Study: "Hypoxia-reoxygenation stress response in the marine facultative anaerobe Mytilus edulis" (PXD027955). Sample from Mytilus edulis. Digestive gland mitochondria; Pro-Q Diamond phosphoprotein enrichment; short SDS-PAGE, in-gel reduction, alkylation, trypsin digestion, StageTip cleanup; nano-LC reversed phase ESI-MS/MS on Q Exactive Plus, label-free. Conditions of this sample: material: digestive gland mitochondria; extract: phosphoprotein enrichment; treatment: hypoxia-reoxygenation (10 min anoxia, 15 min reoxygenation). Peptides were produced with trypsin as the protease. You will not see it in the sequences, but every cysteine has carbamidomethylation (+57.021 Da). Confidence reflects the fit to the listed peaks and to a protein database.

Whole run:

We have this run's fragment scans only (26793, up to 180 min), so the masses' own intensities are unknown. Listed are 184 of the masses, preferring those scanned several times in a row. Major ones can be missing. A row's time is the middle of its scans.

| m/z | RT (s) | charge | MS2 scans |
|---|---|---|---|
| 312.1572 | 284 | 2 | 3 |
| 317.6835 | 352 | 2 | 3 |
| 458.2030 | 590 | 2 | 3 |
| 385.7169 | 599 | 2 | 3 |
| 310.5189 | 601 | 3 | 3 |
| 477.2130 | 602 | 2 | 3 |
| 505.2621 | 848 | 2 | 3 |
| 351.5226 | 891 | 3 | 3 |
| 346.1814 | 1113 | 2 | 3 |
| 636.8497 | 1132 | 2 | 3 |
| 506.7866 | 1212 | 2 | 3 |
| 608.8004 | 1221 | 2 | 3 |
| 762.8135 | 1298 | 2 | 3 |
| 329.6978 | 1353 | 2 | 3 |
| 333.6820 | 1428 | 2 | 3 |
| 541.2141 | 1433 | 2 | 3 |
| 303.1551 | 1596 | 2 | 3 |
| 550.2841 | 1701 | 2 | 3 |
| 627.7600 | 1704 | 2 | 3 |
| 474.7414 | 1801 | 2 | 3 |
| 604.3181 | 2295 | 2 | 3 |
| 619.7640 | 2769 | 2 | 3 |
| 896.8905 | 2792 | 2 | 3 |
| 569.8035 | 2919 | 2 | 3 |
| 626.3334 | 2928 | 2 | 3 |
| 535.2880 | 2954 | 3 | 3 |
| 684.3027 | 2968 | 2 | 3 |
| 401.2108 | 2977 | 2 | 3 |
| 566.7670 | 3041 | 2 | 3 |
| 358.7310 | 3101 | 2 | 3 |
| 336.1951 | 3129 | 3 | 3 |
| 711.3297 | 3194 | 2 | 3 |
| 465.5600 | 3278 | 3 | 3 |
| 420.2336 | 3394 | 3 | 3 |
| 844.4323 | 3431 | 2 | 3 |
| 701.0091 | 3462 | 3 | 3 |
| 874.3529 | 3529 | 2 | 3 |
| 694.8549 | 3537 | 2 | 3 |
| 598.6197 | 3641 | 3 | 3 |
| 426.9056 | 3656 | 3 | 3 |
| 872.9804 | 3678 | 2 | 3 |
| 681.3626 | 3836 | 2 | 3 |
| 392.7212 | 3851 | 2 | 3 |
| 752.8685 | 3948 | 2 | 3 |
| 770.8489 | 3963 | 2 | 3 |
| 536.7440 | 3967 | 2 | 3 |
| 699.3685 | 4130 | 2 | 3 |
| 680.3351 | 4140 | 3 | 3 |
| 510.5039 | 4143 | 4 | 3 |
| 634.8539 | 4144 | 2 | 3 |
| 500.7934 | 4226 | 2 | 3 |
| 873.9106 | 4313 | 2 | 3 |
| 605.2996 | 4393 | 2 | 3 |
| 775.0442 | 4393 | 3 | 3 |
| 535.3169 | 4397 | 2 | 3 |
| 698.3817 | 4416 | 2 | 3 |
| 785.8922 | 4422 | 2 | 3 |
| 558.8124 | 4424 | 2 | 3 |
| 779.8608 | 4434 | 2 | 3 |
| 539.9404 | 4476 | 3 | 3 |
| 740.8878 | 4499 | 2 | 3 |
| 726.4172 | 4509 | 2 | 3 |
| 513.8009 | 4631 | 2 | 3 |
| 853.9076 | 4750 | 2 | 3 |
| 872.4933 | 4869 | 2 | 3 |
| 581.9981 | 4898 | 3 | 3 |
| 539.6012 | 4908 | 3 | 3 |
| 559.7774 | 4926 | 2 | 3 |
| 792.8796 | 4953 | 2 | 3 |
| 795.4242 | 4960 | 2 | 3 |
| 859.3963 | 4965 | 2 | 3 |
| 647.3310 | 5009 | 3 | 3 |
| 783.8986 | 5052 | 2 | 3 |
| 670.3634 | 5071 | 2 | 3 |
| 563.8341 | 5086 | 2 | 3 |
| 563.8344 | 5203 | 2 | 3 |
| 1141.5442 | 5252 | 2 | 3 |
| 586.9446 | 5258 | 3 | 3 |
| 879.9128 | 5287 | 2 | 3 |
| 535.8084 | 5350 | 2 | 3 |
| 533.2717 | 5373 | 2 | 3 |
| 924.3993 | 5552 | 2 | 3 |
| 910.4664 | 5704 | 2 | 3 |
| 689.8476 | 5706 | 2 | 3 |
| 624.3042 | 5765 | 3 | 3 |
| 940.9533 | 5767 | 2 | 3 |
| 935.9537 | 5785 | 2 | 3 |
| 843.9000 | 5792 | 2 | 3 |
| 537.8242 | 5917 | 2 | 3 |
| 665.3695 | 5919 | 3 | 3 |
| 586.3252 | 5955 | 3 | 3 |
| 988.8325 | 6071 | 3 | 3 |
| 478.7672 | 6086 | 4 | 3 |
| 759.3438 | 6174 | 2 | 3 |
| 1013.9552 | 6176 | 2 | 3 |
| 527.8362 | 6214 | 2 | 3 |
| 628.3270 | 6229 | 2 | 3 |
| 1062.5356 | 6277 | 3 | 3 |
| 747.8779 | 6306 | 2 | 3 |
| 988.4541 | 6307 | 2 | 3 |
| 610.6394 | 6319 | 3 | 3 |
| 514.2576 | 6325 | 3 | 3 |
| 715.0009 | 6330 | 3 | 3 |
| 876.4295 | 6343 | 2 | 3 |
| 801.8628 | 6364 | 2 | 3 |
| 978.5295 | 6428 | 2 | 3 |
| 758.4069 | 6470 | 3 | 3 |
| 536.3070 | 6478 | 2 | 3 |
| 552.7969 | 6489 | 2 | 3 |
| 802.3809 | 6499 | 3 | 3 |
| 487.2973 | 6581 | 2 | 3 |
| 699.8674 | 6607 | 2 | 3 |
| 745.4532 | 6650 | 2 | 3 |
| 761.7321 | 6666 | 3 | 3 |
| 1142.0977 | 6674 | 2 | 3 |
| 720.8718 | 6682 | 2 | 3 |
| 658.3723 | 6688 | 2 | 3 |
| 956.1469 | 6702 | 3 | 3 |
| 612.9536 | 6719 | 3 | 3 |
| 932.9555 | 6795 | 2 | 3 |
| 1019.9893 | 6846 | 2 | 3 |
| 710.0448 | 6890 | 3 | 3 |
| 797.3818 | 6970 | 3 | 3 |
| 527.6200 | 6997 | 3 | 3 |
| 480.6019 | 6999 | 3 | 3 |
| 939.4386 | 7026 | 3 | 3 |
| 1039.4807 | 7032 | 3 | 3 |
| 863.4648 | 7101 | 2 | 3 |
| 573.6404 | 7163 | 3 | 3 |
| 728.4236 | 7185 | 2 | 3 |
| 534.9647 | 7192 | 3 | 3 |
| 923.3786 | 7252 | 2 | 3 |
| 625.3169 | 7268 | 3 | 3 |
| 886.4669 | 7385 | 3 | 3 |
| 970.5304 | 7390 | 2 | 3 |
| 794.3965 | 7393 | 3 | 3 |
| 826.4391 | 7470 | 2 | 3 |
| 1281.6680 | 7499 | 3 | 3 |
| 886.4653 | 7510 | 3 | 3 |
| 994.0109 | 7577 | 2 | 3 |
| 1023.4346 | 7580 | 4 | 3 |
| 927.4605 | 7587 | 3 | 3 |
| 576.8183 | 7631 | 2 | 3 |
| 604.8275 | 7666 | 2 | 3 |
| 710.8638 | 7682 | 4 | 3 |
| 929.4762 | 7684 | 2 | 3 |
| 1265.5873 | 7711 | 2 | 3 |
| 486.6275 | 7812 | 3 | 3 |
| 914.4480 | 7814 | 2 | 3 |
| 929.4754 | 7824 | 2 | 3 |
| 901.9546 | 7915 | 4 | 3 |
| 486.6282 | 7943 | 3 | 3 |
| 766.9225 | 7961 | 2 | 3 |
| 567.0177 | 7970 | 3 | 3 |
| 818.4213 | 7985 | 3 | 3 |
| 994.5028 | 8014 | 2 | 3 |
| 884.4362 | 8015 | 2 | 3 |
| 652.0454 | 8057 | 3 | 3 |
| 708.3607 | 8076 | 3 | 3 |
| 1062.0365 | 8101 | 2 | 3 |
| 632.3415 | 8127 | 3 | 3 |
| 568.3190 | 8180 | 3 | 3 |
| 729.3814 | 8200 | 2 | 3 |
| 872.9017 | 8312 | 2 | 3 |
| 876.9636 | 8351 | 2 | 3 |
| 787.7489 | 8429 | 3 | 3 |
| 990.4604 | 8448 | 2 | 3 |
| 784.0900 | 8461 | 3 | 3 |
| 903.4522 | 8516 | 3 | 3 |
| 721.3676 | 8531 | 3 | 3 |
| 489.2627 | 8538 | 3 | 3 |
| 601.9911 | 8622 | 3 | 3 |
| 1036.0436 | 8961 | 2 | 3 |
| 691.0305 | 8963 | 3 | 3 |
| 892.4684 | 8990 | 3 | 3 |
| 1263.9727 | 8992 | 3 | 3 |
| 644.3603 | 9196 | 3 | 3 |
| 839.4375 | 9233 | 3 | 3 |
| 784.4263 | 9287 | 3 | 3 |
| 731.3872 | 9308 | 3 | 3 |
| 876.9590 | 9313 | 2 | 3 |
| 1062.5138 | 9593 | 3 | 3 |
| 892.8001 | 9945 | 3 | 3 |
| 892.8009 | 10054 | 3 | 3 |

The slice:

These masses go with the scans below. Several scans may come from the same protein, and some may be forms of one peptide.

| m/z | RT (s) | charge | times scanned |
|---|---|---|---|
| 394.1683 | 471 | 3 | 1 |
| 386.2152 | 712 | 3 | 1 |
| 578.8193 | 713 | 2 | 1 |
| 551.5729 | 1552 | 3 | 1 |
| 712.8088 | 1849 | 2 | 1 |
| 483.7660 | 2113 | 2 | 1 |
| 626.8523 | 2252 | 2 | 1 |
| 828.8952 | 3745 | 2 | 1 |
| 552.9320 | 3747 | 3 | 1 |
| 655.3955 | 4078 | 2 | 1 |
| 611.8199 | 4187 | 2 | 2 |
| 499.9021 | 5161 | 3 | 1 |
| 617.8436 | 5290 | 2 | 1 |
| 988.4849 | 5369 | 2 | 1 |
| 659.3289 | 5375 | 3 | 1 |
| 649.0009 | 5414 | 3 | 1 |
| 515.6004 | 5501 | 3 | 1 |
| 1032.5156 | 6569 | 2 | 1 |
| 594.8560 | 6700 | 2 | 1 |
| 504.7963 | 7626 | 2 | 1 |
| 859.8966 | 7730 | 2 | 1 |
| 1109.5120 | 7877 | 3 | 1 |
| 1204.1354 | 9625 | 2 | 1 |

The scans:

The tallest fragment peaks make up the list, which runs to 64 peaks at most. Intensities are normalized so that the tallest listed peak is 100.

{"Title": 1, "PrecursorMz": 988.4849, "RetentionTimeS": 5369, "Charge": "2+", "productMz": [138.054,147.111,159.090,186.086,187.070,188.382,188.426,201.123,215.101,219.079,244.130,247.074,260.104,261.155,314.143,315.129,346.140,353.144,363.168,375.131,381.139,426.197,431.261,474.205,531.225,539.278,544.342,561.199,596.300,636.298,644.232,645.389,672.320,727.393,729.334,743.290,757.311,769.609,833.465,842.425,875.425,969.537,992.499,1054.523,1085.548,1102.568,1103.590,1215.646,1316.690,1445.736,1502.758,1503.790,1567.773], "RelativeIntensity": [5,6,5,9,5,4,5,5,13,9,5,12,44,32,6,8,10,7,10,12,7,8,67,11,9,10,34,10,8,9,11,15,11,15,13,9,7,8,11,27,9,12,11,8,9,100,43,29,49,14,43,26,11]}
Peaks accounted for: 147.111: y1+ | 261.155: y2+ | 431.261: y4+ | 544.342: y5+ | 645.389: y6+ | 833.465: y8+ | 1102.568: y11+ | 1215.646: y12+ | 1316.690: y13+ | 1445.736: y14+ | 1502.758: y15+ | 215.101: b2+ | 346.140: b3+ | 474.205: b4+ | 531.225: b5+ | 244.130: y2-NH3+ | 969.537: y10-H2O+ | 1085.548: y11-NH3+ | 743.290: b7-H2O+ | 186.086: internal QG | 187.070: internal GE | 219.079: internal DM-CO | 247.074: internal DM | 260.104: internal MQ | 315.129: internal QGE | 375.131: internal DMQ
Likeliest peptide: VDMQGETIDPGSTTLGINK (confidence 99%)
Protein: ADD (MEDL_12448, A0A8S3QPR8)

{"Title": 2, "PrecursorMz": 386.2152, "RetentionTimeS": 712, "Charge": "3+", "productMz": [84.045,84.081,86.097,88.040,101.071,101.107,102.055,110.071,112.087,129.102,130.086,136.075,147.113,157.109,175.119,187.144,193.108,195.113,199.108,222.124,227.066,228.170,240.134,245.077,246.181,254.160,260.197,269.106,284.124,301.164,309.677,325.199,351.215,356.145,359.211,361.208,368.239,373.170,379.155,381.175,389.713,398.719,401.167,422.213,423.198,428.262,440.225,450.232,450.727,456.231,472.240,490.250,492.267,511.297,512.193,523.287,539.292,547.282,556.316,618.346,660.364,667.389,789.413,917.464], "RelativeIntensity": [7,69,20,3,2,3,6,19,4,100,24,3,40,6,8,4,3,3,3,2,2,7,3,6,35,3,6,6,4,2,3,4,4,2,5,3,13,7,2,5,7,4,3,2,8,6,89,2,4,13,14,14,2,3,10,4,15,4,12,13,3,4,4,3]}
Peaks accounted for: 147.113: y1+ | 246.181: y2+ | 361.208: y3+ | 490.250: y4+ | 618.346: y5+ | 309.677: y5++ | 359.211: y6++ | 254.160: b2+ | 325.199: b3+ | 440.225: b4+ | 539.292: b5+ | 667.389: b6+ | 398.719: b7++ | 456.231: b8++ | 129.102: y1-H2O+ | 130.086: y1-NH3+ | 228.170: y2-H2O+ | 472.240: y4-H2O+ | 301.164: y5-NH3++ | 422.213: b4-H2O+ | 423.198: b4-NH3+ | 389.713: b7-H2O++ | 511.297: a5+ | 227.066: internal ED-H2O | 245.077: internal ED | 284.124: internal PAD | 373.170: internal KED | 84.045: imm E-H2O | 84.081: imm K-NH3 | 88.040: imm D | 101.107: imm K | 102.055: imm E | 112.087: imm R-NH3
Likeliest peptide: RPADVKEDVK (confidence 99%)
Protein: ADD (MEDL_12448, A0A8S3QPR8)

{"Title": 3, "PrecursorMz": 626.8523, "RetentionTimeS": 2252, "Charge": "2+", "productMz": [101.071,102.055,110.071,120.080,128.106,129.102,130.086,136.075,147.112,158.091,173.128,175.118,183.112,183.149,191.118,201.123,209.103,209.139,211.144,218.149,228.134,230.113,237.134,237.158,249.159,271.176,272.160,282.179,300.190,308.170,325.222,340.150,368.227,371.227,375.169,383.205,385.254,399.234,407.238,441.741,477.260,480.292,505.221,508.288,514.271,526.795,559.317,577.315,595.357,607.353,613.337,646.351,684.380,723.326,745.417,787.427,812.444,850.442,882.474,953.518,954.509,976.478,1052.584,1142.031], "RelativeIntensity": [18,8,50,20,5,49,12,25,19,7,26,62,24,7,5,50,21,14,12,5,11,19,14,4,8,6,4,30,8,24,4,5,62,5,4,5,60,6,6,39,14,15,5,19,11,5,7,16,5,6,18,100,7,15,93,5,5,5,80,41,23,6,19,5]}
Peaks accounted for: 175.118: y1+ | 385.254: y3+ | 559.317: y5+ | 646.351: y6+ | 745.417: y7+ | 882.474: y8+ | 441.741: y8++ | 953.518: y9+ | 477.260: y9++ | 1052.584: y10+ | 526.795: y10++ | 577.315: y11++ | 201.123: b2+ | 300.190: b3+ | 371.227: b4+ | 508.288: b5+ | 607.353: b6+ | 158.091: y1-NH3+ | 271.176: y2-NH3+ | 368.227: y3-NH3+ | 183.112: b2-H2O+ | 282.179: b3-H2O+ | 850.442: b9-H2O+ | 173.128: a2+ | 480.292: a5+ | 183.149: internal PL-CO | 209.103: internal AH | 209.139: internal HV-CO | 211.144: internal PL | 237.134: internal HV | 272.160: internal TVA | 308.170: internal VAH | 407.238: internal VAHV | 110.071: imm H
Likeliest peptide: VTVAHVSSSPLR (confidence 99%)
Protein: Uncharacterized protein (MEDL_57122, A0A8S3UMH7)

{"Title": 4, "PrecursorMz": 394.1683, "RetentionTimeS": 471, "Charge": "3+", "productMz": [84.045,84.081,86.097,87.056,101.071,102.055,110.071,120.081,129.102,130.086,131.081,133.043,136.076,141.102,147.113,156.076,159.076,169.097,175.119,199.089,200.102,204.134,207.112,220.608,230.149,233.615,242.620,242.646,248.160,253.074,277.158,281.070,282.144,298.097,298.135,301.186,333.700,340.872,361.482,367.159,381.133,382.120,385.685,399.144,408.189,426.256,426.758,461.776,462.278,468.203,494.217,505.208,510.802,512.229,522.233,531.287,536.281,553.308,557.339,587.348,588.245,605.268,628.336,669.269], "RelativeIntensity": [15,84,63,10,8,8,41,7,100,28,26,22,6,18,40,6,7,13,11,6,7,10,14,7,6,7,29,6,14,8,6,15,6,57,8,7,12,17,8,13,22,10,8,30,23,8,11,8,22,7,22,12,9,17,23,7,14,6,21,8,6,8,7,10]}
Peaks accounted for: 147.113: y1+ | 248.160: y2+ | 408.189: y3+ | 522.233: y4+ | 669.269: y5+ | 298.097: b2+ | 399.144: b3+ | 512.229: b4+ | 129.102: y1-H2O+ | 130.086: y1-NH3+ | 230.149: y2-H2O+ | 505.208: y4-NH3+ | 605.268: y5-CH4SO+ | 381.133: b3-H2O+ | 494.217: b4-H2O+ | 133.043: a1+ | 84.081: imm K-NH3 | 86.097: imm L/I | 87.056: imm N | 110.071: imm H
Likeliest peptide: CHTIM(ox)NCTK (confidence 99%)
Protein: Succinate dehydrogenase [ubiquinone] iron-sulfur subunit, mitochondrial (MEDL_6091, A0A8S3QA39)

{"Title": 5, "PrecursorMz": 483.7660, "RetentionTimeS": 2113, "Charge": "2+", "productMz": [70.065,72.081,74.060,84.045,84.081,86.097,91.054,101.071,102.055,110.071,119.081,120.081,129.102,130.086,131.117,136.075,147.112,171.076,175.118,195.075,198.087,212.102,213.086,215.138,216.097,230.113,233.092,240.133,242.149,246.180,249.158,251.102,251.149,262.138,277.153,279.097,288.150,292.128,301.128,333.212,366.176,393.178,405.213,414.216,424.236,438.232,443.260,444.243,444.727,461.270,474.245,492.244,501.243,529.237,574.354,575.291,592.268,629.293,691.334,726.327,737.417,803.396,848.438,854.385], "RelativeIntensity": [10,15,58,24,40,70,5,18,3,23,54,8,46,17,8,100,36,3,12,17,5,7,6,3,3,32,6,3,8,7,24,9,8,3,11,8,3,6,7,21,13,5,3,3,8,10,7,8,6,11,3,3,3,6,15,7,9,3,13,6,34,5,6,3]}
Peaks accounted for: 147.112: y1+ | 246.180: y2+ | 333.212: y3+ | 461.270: y4+ | 574.354: y5+ | 737.417: y6+ | 230.113: b2+ | 393.178: b3+ | 129.102: y1-H2O+ | 130.086: y1-NH3+ | 443.260: y4-H2O+ | 444.243: y4-NH3+ | 424.236: y7-H2O++ | 212.102: b2-H2O+ | 213.086: b2-NH3+ | 803.396: b7-NH3+ | 74.060: a1+ | 198.087: internal QS-H2O | 216.097: internal QS | 242.149: internal LQ | 249.158: internal YL-CO | 277.153: internal YL | 292.128: internal QY | 405.213: internal QYL | 492.244: internal YLQS | 72.081: imm V | 84.045: imm Q-NH3 | 84.081: imm K-NH3 | 86.097: imm L/I | 101.071: imm Q | 136.075: imm Y
Likeliest peptide: TQYLQSVK (confidence 99%)
Protein: Succinate dehydrogenase [ubiquinone] iron-sulfur subunit, mitochondrial (MEDL_6091, A0A8S3QA39)

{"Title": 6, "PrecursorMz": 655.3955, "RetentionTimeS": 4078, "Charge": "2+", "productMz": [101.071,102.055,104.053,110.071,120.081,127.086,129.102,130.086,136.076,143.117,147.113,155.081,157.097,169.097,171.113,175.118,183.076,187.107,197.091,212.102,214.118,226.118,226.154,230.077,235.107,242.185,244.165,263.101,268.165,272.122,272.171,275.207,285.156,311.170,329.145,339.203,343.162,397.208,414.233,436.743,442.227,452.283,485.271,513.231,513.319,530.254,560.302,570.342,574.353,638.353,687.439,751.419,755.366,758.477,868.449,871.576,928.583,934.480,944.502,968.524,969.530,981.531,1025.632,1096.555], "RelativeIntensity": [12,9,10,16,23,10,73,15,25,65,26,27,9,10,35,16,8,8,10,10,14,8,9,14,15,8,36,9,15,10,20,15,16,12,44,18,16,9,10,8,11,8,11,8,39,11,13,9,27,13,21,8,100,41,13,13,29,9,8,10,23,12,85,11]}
Peaks accounted for: 147.113: y1+ | 275.207: y2+ | 574.353: y5+ | 687.439: y6+ | 758.477: y7+ | 928.583: y9+ | 1025.632: y10+ | 513.319: y10++ | 570.342: y11++ | 171.113: b2+ | 285.156: b3+ | 129.102: y1-H2O+ | 130.086: y1-NH3+ | 143.117: a2+ | 268.165: internal PGL | 339.203: internal PGLA | 452.283: internal PGLAI | 102.055: imm E
Likeliest peptide: GLNPGLAIGEIKK (confidence 99%)
Protein: Succinate dehydrogenase [ubiquinone] iron-sulfur subunit, mitochondrial (MEDL_6091, A0A8S3QA39)

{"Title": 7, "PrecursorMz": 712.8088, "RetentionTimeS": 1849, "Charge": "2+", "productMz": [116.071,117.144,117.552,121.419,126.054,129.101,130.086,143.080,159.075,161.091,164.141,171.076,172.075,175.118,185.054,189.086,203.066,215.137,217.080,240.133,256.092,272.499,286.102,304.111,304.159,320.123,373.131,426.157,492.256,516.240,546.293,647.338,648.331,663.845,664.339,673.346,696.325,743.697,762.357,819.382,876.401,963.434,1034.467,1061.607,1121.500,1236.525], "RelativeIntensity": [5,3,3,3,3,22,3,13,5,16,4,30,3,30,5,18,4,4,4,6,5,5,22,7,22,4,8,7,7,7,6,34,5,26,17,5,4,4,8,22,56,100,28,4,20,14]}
Peaks accounted for: 175.118: y1+ | 304.159: y2+ | 647.338: y5+ | 762.357: y6+ | 819.382: y7+ | 876.401: y8+ | 963.434: y9+ | 1034.467: y10+ | 1121.500: y11+ | 1236.525: y12+ | 189.086: b2+ | 304.111: b3+ | 171.076: b2-H2O+ | 286.102: b3-H2O+ | 373.131: b4-H2O+ | 161.091: a2+ | 159.075: internal SA | 185.054: internal DS-H2O | 203.066: internal DS | 215.137: internal TL | 217.080: internal TD
Likeliest peptide: STDSASGGDTLEER (confidence 99%)
Protein: ADD (MEDL_12448, A0A8S3QPR8)

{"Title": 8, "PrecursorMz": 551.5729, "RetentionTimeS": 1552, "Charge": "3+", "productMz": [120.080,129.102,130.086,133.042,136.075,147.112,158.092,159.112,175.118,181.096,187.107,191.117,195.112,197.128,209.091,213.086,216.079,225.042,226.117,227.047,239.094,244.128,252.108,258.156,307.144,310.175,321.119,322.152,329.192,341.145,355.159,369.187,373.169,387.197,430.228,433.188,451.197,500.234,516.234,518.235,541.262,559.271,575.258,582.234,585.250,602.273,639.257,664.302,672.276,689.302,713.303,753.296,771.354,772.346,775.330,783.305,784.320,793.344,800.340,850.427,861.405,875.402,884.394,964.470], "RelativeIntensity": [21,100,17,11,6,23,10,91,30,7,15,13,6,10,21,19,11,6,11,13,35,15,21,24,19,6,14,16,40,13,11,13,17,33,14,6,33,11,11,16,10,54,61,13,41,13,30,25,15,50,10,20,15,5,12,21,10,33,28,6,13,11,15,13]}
Peaks accounted for: 175.118: y1+ | 322.152: y2+ | 451.197: y3+ | 582.234: y4+ | 639.257: y5+ | 753.296: y6+ | 187.107: b2+ | 430.228: b4+ | 559.271: b5+ | 771.354: b7+ | 158.092: y1-NH3+ | 258.156: y2-CH4SO+ | 387.197: y3-CH4SO+ | 433.188: y3-H2O+ | 518.235: y4-CH4SO+ | 575.258: y5-CH4SO+ | 689.302: y6-CH4SO+ | 541.262: b5-H2O+ | 159.112: a2+ | 341.145: internal PDQ | 355.159: internal KDE-H2O | 373.169: internal KDE
Likeliest peptide: SVKDEPDQNGMEM(ox)R picked at isotope +1 (confidence 98%)
Protein: Chromo domain-containing protein (MEDL_28068, A0A8S3S538)

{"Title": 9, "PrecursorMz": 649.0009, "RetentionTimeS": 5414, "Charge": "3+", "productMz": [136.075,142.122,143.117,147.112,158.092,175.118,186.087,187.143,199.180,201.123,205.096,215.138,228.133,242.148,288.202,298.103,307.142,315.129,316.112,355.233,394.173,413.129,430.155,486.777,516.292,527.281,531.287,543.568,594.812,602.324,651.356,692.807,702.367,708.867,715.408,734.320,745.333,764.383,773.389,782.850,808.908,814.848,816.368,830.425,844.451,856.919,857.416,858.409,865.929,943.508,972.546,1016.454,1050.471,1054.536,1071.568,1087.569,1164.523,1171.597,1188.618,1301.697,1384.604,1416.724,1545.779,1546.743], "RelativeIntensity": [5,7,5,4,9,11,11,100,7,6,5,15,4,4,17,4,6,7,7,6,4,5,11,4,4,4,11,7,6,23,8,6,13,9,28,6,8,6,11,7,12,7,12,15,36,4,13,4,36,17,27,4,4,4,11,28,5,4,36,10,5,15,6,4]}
Peaks accounted for: 175.118: y1+ | 288.202: y2+ | 531.287: y4+ | 602.324: y5+ | 715.408: y6+ | 844.451: y7+ | 972.546: y8+ | 486.777: y8++ | 1087.569: y9+ | 1188.618: y10+ | 594.812: y10++ | 1301.697: y11+ | 651.356: y11++ | 1416.724: y12+ | 708.867: y12++ | 1545.779: y13+ | 773.389: y13++ | 808.908: y14++ | 865.929: y15++ | 215.138: b2+ | 158.092: y1-NH3+ | 1171.597: y10-NH3+ | 764.383: y13-H2O++ | 856.919: y15-H2O++ | 857.416: y15-NH3++ | 187.143: a2+ | 186.087: internal NA | 228.133: internal IN | 298.103: internal AED-H2O | 315.129: internal NAE | 316.112: internal AED | 430.155: internal NAED
Likeliest peptide: TINAEDLTDKELANELR (confidence 99%)
Protein: LEM domain-containing protein (MEDL_29971, A0A8S3S4I4)

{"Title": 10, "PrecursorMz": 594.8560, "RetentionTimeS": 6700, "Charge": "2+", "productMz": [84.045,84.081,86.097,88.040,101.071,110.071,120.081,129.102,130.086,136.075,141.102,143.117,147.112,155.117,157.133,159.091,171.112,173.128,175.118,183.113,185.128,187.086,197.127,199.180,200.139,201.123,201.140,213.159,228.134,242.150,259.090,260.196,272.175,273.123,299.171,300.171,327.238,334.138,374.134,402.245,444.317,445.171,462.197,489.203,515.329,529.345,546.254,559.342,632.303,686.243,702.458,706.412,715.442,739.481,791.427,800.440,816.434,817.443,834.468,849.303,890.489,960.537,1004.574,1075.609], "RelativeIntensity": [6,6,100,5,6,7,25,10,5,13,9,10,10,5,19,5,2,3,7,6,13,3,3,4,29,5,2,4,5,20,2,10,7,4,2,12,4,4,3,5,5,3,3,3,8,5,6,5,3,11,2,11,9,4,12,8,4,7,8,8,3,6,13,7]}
Peaks accounted for: 147.112: y1+ | 260.196: y2+ | 444.317: y4+ | 559.342: y5+ | 706.412: y6+ | 834.468: y7+ | 1004.574: y9+ | 1075.609: y10+ | 185.128: b2+ | 242.150: b3+ | 129.102: y1-H2O+ | 130.086: y1-NH3+ | 817.443: y7-NH3+ | 157.133: a2+ | 143.117: internal GI-CO | 171.112: internal GI | 299.171: internal GIQ | 334.138: internal FDA | 462.197: internal QFDA | 84.045: imm Q-NH3 | 84.081: imm K-NH3 | 86.097: imm L/I | 88.040: imm D | 101.071: imm Q | 120.081: imm F
Likeliest peptide: IAGIQFDAILK (confidence 99%)
Protein: Uncharacterized protein (MEDL_22469, A0A8S3RTR0)

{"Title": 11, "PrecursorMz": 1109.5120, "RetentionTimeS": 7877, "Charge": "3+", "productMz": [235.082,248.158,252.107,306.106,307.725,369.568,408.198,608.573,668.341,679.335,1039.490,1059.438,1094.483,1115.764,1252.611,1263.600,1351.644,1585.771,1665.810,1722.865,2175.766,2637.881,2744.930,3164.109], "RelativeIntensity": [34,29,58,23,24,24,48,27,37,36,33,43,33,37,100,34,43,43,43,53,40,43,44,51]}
Peaks accounted for: 248.158: y2+ | 1039.490: y9+ | 1252.611: y11+ | 1351.644: y12+ | 1585.771: y14+ | 252.107: b2+ | 408.198: b4+ | 235.082: b2-NH3+ | 1094.483: b11-H2O+
Likeliest peptide: NHGVVTCGSTVEEAYHYAVNVMSACLTQTK (confidence 60%)
Protein: ADD (MEDL_12448, A0A8S3QPR8), if the peptide is right

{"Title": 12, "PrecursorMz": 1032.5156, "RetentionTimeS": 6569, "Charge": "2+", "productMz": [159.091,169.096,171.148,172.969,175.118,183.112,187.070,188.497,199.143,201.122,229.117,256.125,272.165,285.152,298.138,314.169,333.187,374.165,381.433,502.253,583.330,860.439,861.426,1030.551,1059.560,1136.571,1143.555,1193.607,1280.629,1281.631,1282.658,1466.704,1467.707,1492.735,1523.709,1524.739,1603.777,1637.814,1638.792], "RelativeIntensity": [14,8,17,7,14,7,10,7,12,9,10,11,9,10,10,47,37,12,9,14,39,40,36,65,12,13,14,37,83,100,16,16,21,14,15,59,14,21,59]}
Peaks accounted for: 175.118: y1+ | 333.187: y3+ | 583.330: y5+ | 860.439: y7+ | 1030.551: y9+ | 1193.607: y10+ | 1280.629: y11+ | 1466.704: y12+ | 1523.709: y13+ | 1637.814: y14+ | 199.143: b2+ | 314.169: b3+ | 171.148: a2+ | 183.112: internal IS-H2O | 201.122: internal IS | 229.117: internal DL | 285.152: internal LNG | 159.091: imm W | 1281.631: y11+ isotope | 1467.707: y12+ isotope
Likeliest peptide: VVDLNGWSYGIYNHISAR (confidence 99%)
Protein: ADD (MEDL_12448, A0A8S3QPR8)

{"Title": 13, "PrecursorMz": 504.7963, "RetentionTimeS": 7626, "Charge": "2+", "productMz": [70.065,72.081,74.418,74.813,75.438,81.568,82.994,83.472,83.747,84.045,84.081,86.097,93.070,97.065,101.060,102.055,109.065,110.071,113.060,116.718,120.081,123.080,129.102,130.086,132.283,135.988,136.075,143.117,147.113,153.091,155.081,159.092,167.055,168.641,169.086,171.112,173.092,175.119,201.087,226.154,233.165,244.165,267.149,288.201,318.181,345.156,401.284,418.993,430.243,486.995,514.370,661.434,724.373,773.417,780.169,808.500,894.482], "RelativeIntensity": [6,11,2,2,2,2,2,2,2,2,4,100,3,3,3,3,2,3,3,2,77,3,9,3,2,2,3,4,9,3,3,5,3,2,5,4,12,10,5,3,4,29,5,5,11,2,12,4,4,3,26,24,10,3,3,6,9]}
Peaks accounted for: 175.119: y1+ | 288.201: y2+ | 401.284: y3+ | 514.370: y4+ | 661.434: y5+ | 808.500: y6+ | 201.087: b2+ | 102.055: a1+ | 173.092: a2+ | 84.045: imm E-H2O | 86.097: imm L/I | 120.081: imm F
Likeliest peptide: EAFFLLLR (confidence 99%)
Protein: SLC44A2_4_5 (MEDL_48763, A0A8S3U6C4)

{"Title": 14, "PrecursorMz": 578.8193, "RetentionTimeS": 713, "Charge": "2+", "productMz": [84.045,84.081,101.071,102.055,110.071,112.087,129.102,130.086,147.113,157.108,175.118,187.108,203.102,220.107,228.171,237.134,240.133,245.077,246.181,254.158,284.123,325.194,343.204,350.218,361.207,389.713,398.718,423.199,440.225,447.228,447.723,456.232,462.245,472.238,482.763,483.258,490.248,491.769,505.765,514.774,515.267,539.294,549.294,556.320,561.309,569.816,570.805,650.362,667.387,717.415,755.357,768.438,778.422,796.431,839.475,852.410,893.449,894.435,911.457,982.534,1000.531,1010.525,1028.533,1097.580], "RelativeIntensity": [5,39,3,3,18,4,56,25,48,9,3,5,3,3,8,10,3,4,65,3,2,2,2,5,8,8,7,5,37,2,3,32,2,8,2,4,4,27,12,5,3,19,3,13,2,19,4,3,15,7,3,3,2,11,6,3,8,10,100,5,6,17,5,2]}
Same neutral mass as scan 2, in a different charge state and at about the same time. Recurring here: scan 2's b5+, b6+, b7++, b8++, y1+, y2+, y3+ and y4+.
Peaks accounted for: 147.113: y1+ | 246.181: y2+ | 361.207: y3+ | 490.248: y4+ | 717.415: y6+ | 1000.531: y9+ | 254.158: b2+ | 325.194: b3+ | 440.225: b4+ | 539.294: b5+ | 667.387: b6+ | 796.431: b7+ | 398.718: b7++ | 911.457: b8+ | 456.232: b8++ | 1010.525: b9+ | 505.765: b9++ | 129.102: y1-H2O+ | 130.086: y1-NH3+ | 228.171: y2-H2O+ | 472.238: y4-H2O+ | 237.134: b2-NH3+ | 423.199: b4-NH3+ | 650.362: b6-NH3+ | 778.422: b7-H2O+ | 389.713: b7-H2O++ | 893.449: b8-H2O+ | 894.435: b8-NH3+ | 447.228: b8-H2O++ | 447.723: b8-NH3++ | 768.438: a7+ | 982.534: a9+ | 569.816: precursor-H2O++ | 245.077: internal ED | 284.123: internal PAD | 84.045: imm E-H2O | 84.081: imm K-NH3 | 102.055: imm E | 112.087: imm R-NH3
Likeliest peptide: RPADVKEDVK (confidence 99%)
Protein: ADD (MEDL_12448, A0A8S3QPR8)

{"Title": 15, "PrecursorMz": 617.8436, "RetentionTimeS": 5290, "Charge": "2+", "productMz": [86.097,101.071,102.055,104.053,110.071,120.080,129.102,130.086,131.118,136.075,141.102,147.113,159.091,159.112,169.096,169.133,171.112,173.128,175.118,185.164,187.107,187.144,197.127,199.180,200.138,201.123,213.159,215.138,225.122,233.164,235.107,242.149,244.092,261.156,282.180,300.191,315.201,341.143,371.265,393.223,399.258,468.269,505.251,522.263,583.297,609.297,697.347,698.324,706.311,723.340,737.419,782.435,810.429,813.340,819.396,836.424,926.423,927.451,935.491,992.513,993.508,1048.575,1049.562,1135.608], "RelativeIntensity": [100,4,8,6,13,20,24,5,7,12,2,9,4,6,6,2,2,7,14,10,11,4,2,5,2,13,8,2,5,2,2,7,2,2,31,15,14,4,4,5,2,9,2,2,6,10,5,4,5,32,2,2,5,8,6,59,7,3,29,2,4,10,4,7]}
Peaks accounted for: 175.118: y1+ | 393.223: y3+ | 522.263: y4+ | 609.297: y5+ | 723.340: y6+ | 836.424: y7+ | 935.491: y8+ | 1048.575: y9+ | 1135.608: y10+ | 187.107: b2+ | 300.191: b3+ | 399.258: b4+ | 706.311: y6-NH3+ | 819.396: y7-NH3+ | 169.096: b2-H2O+ | 282.180: b3-H2O+ | 159.112: a2+ | 371.265: a4+ | 173.128: internal SL-CO | 185.164: internal LV-CO | 201.123: internal SL | 213.159: internal LV | 86.097: imm L/I | 102.055: imm E | 120.080: imm F
Likeliest peptide: VSLVLNSEAFR (confidence 99%)
Protein: ADD (MEDL_12448, A0A8S3QPR8)

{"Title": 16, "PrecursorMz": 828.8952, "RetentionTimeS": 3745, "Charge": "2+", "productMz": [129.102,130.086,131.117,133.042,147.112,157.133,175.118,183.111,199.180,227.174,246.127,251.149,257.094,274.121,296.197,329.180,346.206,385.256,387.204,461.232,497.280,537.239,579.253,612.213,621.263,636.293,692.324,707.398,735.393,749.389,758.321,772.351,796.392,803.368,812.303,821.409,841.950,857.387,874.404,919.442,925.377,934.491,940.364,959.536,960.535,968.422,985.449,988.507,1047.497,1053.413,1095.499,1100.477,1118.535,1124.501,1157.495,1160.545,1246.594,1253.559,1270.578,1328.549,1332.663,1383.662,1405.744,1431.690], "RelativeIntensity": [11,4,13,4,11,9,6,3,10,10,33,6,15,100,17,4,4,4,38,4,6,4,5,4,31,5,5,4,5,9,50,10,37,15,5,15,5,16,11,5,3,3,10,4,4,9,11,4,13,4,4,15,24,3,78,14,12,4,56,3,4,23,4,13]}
Peaks accounted for: 147.112: y1+ | 346.206: y3+ | 461.232: y4+ | 621.263: y5+ | 758.321: y6+ | 857.387: y7+ | 985.449: y8+ | 1100.477: y9+ | 1157.495: y10+ | 579.253: y10++ | 1270.578: y11+ | 1383.662: y12+ | 772.351: y13++ | 274.121: b2+ | 387.204: b3+ | 129.102: y1-H2O+ | 130.086: y1-NH3+ | 329.180: y3-NH3+ | 968.422: y8-NH3+ | 1253.559: y11-NH3+ | 246.127: a2+ | 199.180: internal IL-CO | 227.174: internal IL | 133.042: imm C(cam)
Likeliest peptide: ICILGDQVHCDQAK (confidence 99%)
Protein: RP-L10Ae (MEDL_15486, A0A8S3R1D1)

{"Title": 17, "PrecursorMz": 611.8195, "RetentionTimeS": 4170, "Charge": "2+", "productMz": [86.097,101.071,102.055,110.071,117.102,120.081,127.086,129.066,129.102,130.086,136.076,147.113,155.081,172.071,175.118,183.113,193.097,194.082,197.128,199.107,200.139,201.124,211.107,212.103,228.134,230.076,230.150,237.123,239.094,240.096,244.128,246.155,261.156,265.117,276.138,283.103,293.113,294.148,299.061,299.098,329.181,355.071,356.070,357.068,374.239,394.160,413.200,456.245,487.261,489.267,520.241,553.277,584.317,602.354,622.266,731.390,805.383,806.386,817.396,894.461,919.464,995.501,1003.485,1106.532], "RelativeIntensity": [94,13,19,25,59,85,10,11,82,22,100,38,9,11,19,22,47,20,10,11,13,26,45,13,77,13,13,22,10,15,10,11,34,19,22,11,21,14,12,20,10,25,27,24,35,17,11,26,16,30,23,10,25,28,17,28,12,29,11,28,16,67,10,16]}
Peaks accounted for: 147.113: y1+ | 261.156: y2+ | 374.239: y3+ | 489.267: y4+ | 602.354: y5+ | 731.390: y6+ | 894.461: y7+ | 995.501: y8+ | 228.134: b2+ | 329.181: b3+ | 129.102: y1-H2O+ | 130.086: y1-NH3+ | 244.128: y2-NH3+ | 1106.532: y9-NH3+ | 553.277: y9-H2O++ | 211.107: b2-NH3+ | 200.139: a2+ | 237.123: internal TY-CO | 265.117: internal TY | 293.113: internal YE | 394.160: internal TYE | 456.245: internal LDLN | 86.097: imm L/I | 101.071: imm Q | 102.055: imm E | 136.076: imm Y
Likeliest peptide: VQTYELDLNK (confidence 99%)
Protein: Succinate dehydrogenase [ubiquinone] iron-sulfur subunit, mitochondrial (MEDL_6091, A0A8S3QA39)

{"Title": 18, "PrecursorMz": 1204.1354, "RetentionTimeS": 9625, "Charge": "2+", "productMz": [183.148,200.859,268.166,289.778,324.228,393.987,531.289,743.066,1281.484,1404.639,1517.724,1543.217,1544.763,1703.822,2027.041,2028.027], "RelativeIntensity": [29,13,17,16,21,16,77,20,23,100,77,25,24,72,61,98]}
Peaks accounted for: 531.289: y5+ | 1404.639: y12+ | 1517.724: y13+ | 1703.822: y14+ | 2027.041: y17+ | 268.166: b3+ | 324.228: internal LPL
Likeliest peptide: GLPLPILWIAEYFTFDGEGIR (confidence 90%)
Protein: Chromo domain-containing protein (MEDL_28068, A0A8S3S538)

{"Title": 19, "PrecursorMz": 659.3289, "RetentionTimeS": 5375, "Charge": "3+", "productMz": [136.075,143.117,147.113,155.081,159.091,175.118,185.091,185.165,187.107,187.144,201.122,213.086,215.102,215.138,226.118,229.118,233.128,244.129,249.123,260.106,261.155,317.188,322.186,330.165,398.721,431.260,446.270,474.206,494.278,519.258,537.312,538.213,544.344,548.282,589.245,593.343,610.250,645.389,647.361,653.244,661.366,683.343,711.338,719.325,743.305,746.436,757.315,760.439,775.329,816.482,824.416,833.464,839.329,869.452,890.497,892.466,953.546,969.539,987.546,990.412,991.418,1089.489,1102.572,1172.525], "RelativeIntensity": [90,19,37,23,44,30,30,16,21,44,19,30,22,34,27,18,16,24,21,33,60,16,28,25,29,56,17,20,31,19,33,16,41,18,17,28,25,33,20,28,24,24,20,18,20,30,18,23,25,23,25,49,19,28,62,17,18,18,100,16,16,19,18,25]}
Same neutral mass as scan 1, in a different charge state and at about the same time. Shared peaks include that scan's b4+, y1+, y2+, y4+, y5+, y6+, y8+ and y11+.
Peaks accounted for: 147.113: y1+ | 261.155: y2+ | 431.260: y4+ | 544.344: y5+ | 645.389: y6+ | 746.436: y7+ | 833.464: y8+ | 890.497: y9+ | 987.546: y10+ | 494.278: y10++ | 1102.572: y11+ | 215.102: b2+ | 474.206: b4+ | 244.129: y2-NH3+ | 969.539: y10-H2O+ | 743.305: b7-H2O+ | 187.107: a2+ | 330.165: internal TID
Likeliest peptide: VDMQGETIDPGSTTLGINK (confidence 99%)
Protein: ADD (MEDL_12448, A0A8S3QPR8)

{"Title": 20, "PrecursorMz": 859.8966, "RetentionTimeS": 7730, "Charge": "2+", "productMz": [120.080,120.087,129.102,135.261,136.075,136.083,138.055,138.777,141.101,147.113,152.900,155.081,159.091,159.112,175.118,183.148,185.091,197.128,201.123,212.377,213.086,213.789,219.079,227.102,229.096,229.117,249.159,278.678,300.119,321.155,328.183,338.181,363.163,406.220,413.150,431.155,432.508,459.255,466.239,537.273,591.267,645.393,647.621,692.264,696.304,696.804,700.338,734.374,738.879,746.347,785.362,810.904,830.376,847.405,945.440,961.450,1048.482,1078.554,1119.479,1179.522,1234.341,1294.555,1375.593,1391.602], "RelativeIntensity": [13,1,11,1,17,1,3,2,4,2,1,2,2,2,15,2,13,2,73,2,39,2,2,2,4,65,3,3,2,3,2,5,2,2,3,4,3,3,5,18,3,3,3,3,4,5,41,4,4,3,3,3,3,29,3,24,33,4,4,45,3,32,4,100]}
Peaks accounted for: 175.118: y1+ | 338.181: y2+ | 466.239: y3+ | 537.273: y4+ | 700.338: y5+ | 847.405: y6+ | 961.450: y7+ | 1048.482: y8+ | 1179.522: y9+ | 1294.555: y10+ | 1391.602: y11+ | 696.304: y11++ | 229.117: b2+ | 328.183: b3+ | 321.155: y2-NH3+ | 830.376: y6-NH3+ | 201.123: a2+ | 185.091: internal PD-CO | 197.128: internal VP | 213.086: internal PD | 219.079: internal MS | 363.163: internal YAQ | 431.155: internal PDMS | 692.264: internal PDMSNF | 120.080: imm F | 136.075: imm Y | 696.804: y11++ isotope
Likeliest peptide: DLVPDMSNFYAQYR (confidence 99%)
Protein: Succinate dehydrogenase [ubiquinone] iron-sulfur subunit, mitochondrial (MEDL_6091, A0A8S3QA39)

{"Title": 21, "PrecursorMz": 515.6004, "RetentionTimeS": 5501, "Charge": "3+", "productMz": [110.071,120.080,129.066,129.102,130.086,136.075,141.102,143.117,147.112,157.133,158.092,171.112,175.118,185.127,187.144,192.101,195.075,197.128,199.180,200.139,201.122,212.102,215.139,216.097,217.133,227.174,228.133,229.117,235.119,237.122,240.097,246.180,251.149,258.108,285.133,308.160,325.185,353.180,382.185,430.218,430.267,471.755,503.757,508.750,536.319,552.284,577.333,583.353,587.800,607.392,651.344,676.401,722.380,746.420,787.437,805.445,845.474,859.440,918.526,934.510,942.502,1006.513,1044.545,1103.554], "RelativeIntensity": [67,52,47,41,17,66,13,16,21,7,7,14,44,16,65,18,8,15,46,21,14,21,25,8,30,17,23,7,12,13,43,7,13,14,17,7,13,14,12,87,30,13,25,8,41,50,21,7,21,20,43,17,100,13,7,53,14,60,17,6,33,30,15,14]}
Peaks accounted for: 175.118: y1+ | 536.319: y4+ | 651.344: y5+ | 722.380: y6+ | 859.440: y7+ | 1006.513: y8+ | 503.757: y8++ | 1103.554: y9+ | 552.284: y9++ | 587.800: y10++ | 258.108: b2+ | 158.092: y1-NH3+ | 240.097: b2-H2O+ | 353.180: b3-H2O+ | 157.133: internal IA-CO | 185.127: internal IA | 187.144: internal TI-CO | 197.128: internal TI-H2O | 215.139: internal TI | 285.133: internal FH | 382.185: internal PFH | 110.071: imm H | 120.080: imm F
Likeliest peptide: EQIAPFHADFTIR (confidence 99%)
Protein: COG3 (MEDL_28504, A0A8S3S6I3)

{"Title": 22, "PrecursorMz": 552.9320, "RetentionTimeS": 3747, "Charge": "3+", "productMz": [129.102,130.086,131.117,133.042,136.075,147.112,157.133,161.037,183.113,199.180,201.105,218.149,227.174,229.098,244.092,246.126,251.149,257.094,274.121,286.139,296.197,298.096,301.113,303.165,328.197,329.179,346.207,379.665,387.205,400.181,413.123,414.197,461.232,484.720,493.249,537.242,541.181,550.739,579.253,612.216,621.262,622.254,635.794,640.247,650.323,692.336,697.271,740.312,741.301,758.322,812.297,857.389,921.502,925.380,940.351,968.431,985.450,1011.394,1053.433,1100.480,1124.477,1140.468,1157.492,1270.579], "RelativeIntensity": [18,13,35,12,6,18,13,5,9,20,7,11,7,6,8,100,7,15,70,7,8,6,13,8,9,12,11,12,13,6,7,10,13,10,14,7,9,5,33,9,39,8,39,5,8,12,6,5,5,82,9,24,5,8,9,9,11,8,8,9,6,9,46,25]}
The same neutral mass as scan 16, at another charge and at about the same time. Recurring here: that scan's y5+, y6+, y7+, y8+, y9+, y10+, y10++ and y11+.
Peaks accounted for: 147.112: y1+ | 218.149: y2+ | 346.207: y3+ | 461.232: y4+ | 621.262: y5+ | 758.322: y6+ | 379.665: y6++ | 857.389: y7+ | 985.450: y8+ | 1100.480: y9+ | 550.739: y9++ | 1157.492: y10+ | 579.253: y10++ | 1270.579: y11+ | 635.794: y11++ | 692.336: y12++ | 274.121: b2+ | 387.205: b3+ | 129.102: y1-H2O+ | 130.086: y1-NH3+ | 328.197: y3-H2O+ | 329.179: y3-NH3+ | 740.312: y6-H2O+ | 741.301: y6-NH3+ | 1140.468: y10-NH3+ | 246.126: a2+ | 199.180: internal IL-CO | 227.174: internal IL | 244.092: internal DQ | 286.139: internal LGD | 298.096: internal HC | 301.113: internal GDQ | 400.181: internal GDQV | 413.123: internal HCD | 414.197: internal LGDQ | 541.181: internal HCDQ | 133.042: imm C(cam)
Likeliest peptide: ICILGDQVHCDQAK (confidence 99%)
Protein: RP-L10Ae (MEDL_15486, A0A8S3R1D1)

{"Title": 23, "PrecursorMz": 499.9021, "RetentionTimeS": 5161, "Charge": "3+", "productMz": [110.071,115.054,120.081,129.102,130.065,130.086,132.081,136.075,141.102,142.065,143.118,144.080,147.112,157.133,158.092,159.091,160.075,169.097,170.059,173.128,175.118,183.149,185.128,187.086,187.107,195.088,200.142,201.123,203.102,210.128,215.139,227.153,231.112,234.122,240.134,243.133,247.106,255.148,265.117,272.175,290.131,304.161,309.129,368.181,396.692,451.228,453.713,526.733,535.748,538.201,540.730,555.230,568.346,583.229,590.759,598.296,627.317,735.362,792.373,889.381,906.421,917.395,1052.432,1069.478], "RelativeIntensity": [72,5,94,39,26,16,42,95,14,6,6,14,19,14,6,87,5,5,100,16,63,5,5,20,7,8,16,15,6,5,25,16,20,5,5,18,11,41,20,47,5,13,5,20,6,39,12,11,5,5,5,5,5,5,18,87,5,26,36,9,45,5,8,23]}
Peaks accounted for: 175.118: y1+ | 304.161: y2+ | 451.228: y3+ | 598.296: y4+ | 368.181: y5++ | 792.373: y6+ | 396.692: y6++ | 906.421: y7+ | 453.713: y7++ | 1069.478: y8+ | 158.092: y1-NH3+ | 526.733: y8-NH3++ | 590.759: y9-H2O++ | 272.175: a2+ | 195.088: internal GH | 215.139: internal IE-CO | 243.133: internal IE | 309.129: internal NGH | 110.071: imm H | 120.081: imm F | 136.075: imm Y | 159.091: imm W
Likeliest peptide: WIEYNGHFFER (confidence 99%)
Protein: PPPDE domain-containing protein (MEDL_26720, A0A8S3RWV8)

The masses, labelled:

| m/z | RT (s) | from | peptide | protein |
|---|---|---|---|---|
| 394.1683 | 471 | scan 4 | CHTIM(ox)NCTK | Succinate dehydrogenase [ubiquinone] iron-sulfur subunit, mitochondrial (A0A8S3QA39) |
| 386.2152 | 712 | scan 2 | RPADVKEDVK | ADD (A0A8S3QPR8) |
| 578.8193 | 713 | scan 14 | RPADVKEDVK | ADD (A0A8S3QPR8) |
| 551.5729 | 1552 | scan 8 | SVKDEPDQNGMEM(ox)R picked at isotope +1 | Chromo domain-containing protein (A0A8S3S538) |
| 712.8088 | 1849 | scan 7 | STDSASGGDTLEER | ADD (A0A8S3QPR8) |
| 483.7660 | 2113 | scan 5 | TQYLQSVK | Succinate dehydrogenase [ubiquinone] iron-sulfur subunit, mitochondrial (A0A8S3QA39) |
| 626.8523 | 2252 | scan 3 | VTVAHVSSSPLR | Uncharacterized protein (A0A8S3UMH7) |
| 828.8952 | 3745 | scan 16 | ICILGDQVHCDQAK | RP-L10Ae (A0A8S3R1D1) |
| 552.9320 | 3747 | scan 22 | ICILGDQVHCDQAK | RP-L10Ae (A0A8S3R1D1) |
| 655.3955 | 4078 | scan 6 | GLNPGLAIGEIKK | Succinate dehydrogenase [ubiquinone] iron-sulfur subunit, mitochondrial (A0A8S3QA39) |
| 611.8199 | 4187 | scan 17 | VQTYELDLNK | Succinate dehydrogenase [ubiquinone] iron-sulfur subunit, mitochondrial (A0A8S3QA39) |
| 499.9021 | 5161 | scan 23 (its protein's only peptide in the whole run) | WIEYNGHFFER | PPPDE domain-containing protein (A0A8S3RWV8) (rests on one peptide) |
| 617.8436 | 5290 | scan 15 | VSLVLNSEAFR | ADD (A0A8S3QPR8) |
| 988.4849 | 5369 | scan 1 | VDMQGETIDPGSTTLGINK | ADD (A0A8S3QPR8) |
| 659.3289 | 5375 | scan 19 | VDMQGETIDPGSTTLGINK | ADD (A0A8S3QPR8) |
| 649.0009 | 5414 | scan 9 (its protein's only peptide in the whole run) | TINAEDLTDKELANELR | LEM domain-containing protein (A0A8S3S4I4) (rests on one peptide) |
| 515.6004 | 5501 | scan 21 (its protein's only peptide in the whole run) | EQIAPFHADFTIR | COG3 (A0A8S3S6I3) (rests on one peptide) |
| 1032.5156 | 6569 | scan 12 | VVDLNGWSYGIYNHISAR | ADD (A0A8S3QPR8) |
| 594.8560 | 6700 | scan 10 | IAGIQFDAILK | Uncharacterized protein (A0A8S3RTR0) |
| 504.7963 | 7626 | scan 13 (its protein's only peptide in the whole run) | EAFFLLLR | SLC44A2_4_5 (A0A8S3U6C4) (rests on one peptide) |
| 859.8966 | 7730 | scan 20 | DLVPDMSNFYAQYR | Succinate dehydrogenase [ubiquinone] iron-sulfur subunit, mitochondrial (A0A8S3QA39) |
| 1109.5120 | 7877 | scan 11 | NHGVVTCGSTVEEAYHYAVNVMSACLTQTK (uncertain) | ADD (A0A8S3QPR8), if the peptide is right |
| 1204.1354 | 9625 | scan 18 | GLPLPILWIAEYFTFDGEGIR | Chromo domain-containing protein (A0A8S3S538) |

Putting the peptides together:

- Scans 1, 2, 7, 12, 14, 15 and 19: 5 peptides of ADD (MEDL_12448, A0A8S3QPR8). These scans cover residues 33-42, 50-60, 141-158, 186-204 and 688-701 of its 744 residues. Scan 11 may belong here too.
- Scans 4, 5, 6, 17 and 20: 5 peptides of Succinate dehydrogenase [ubiquinone] iron-sulfur subunit, mitochondrial (MEDL_6091, A0A8S3QA39). These scans cover residues 56-65, 136-149, 168-175, 243-251 and 256-268 of its 282 residues.
- Scans 8 and 18: 2 peptides of Chromo domain-containing protein (MEDL_28068, A0A8S3S538). These scans cover residues 48-68 and 205-218 of its 455 residues.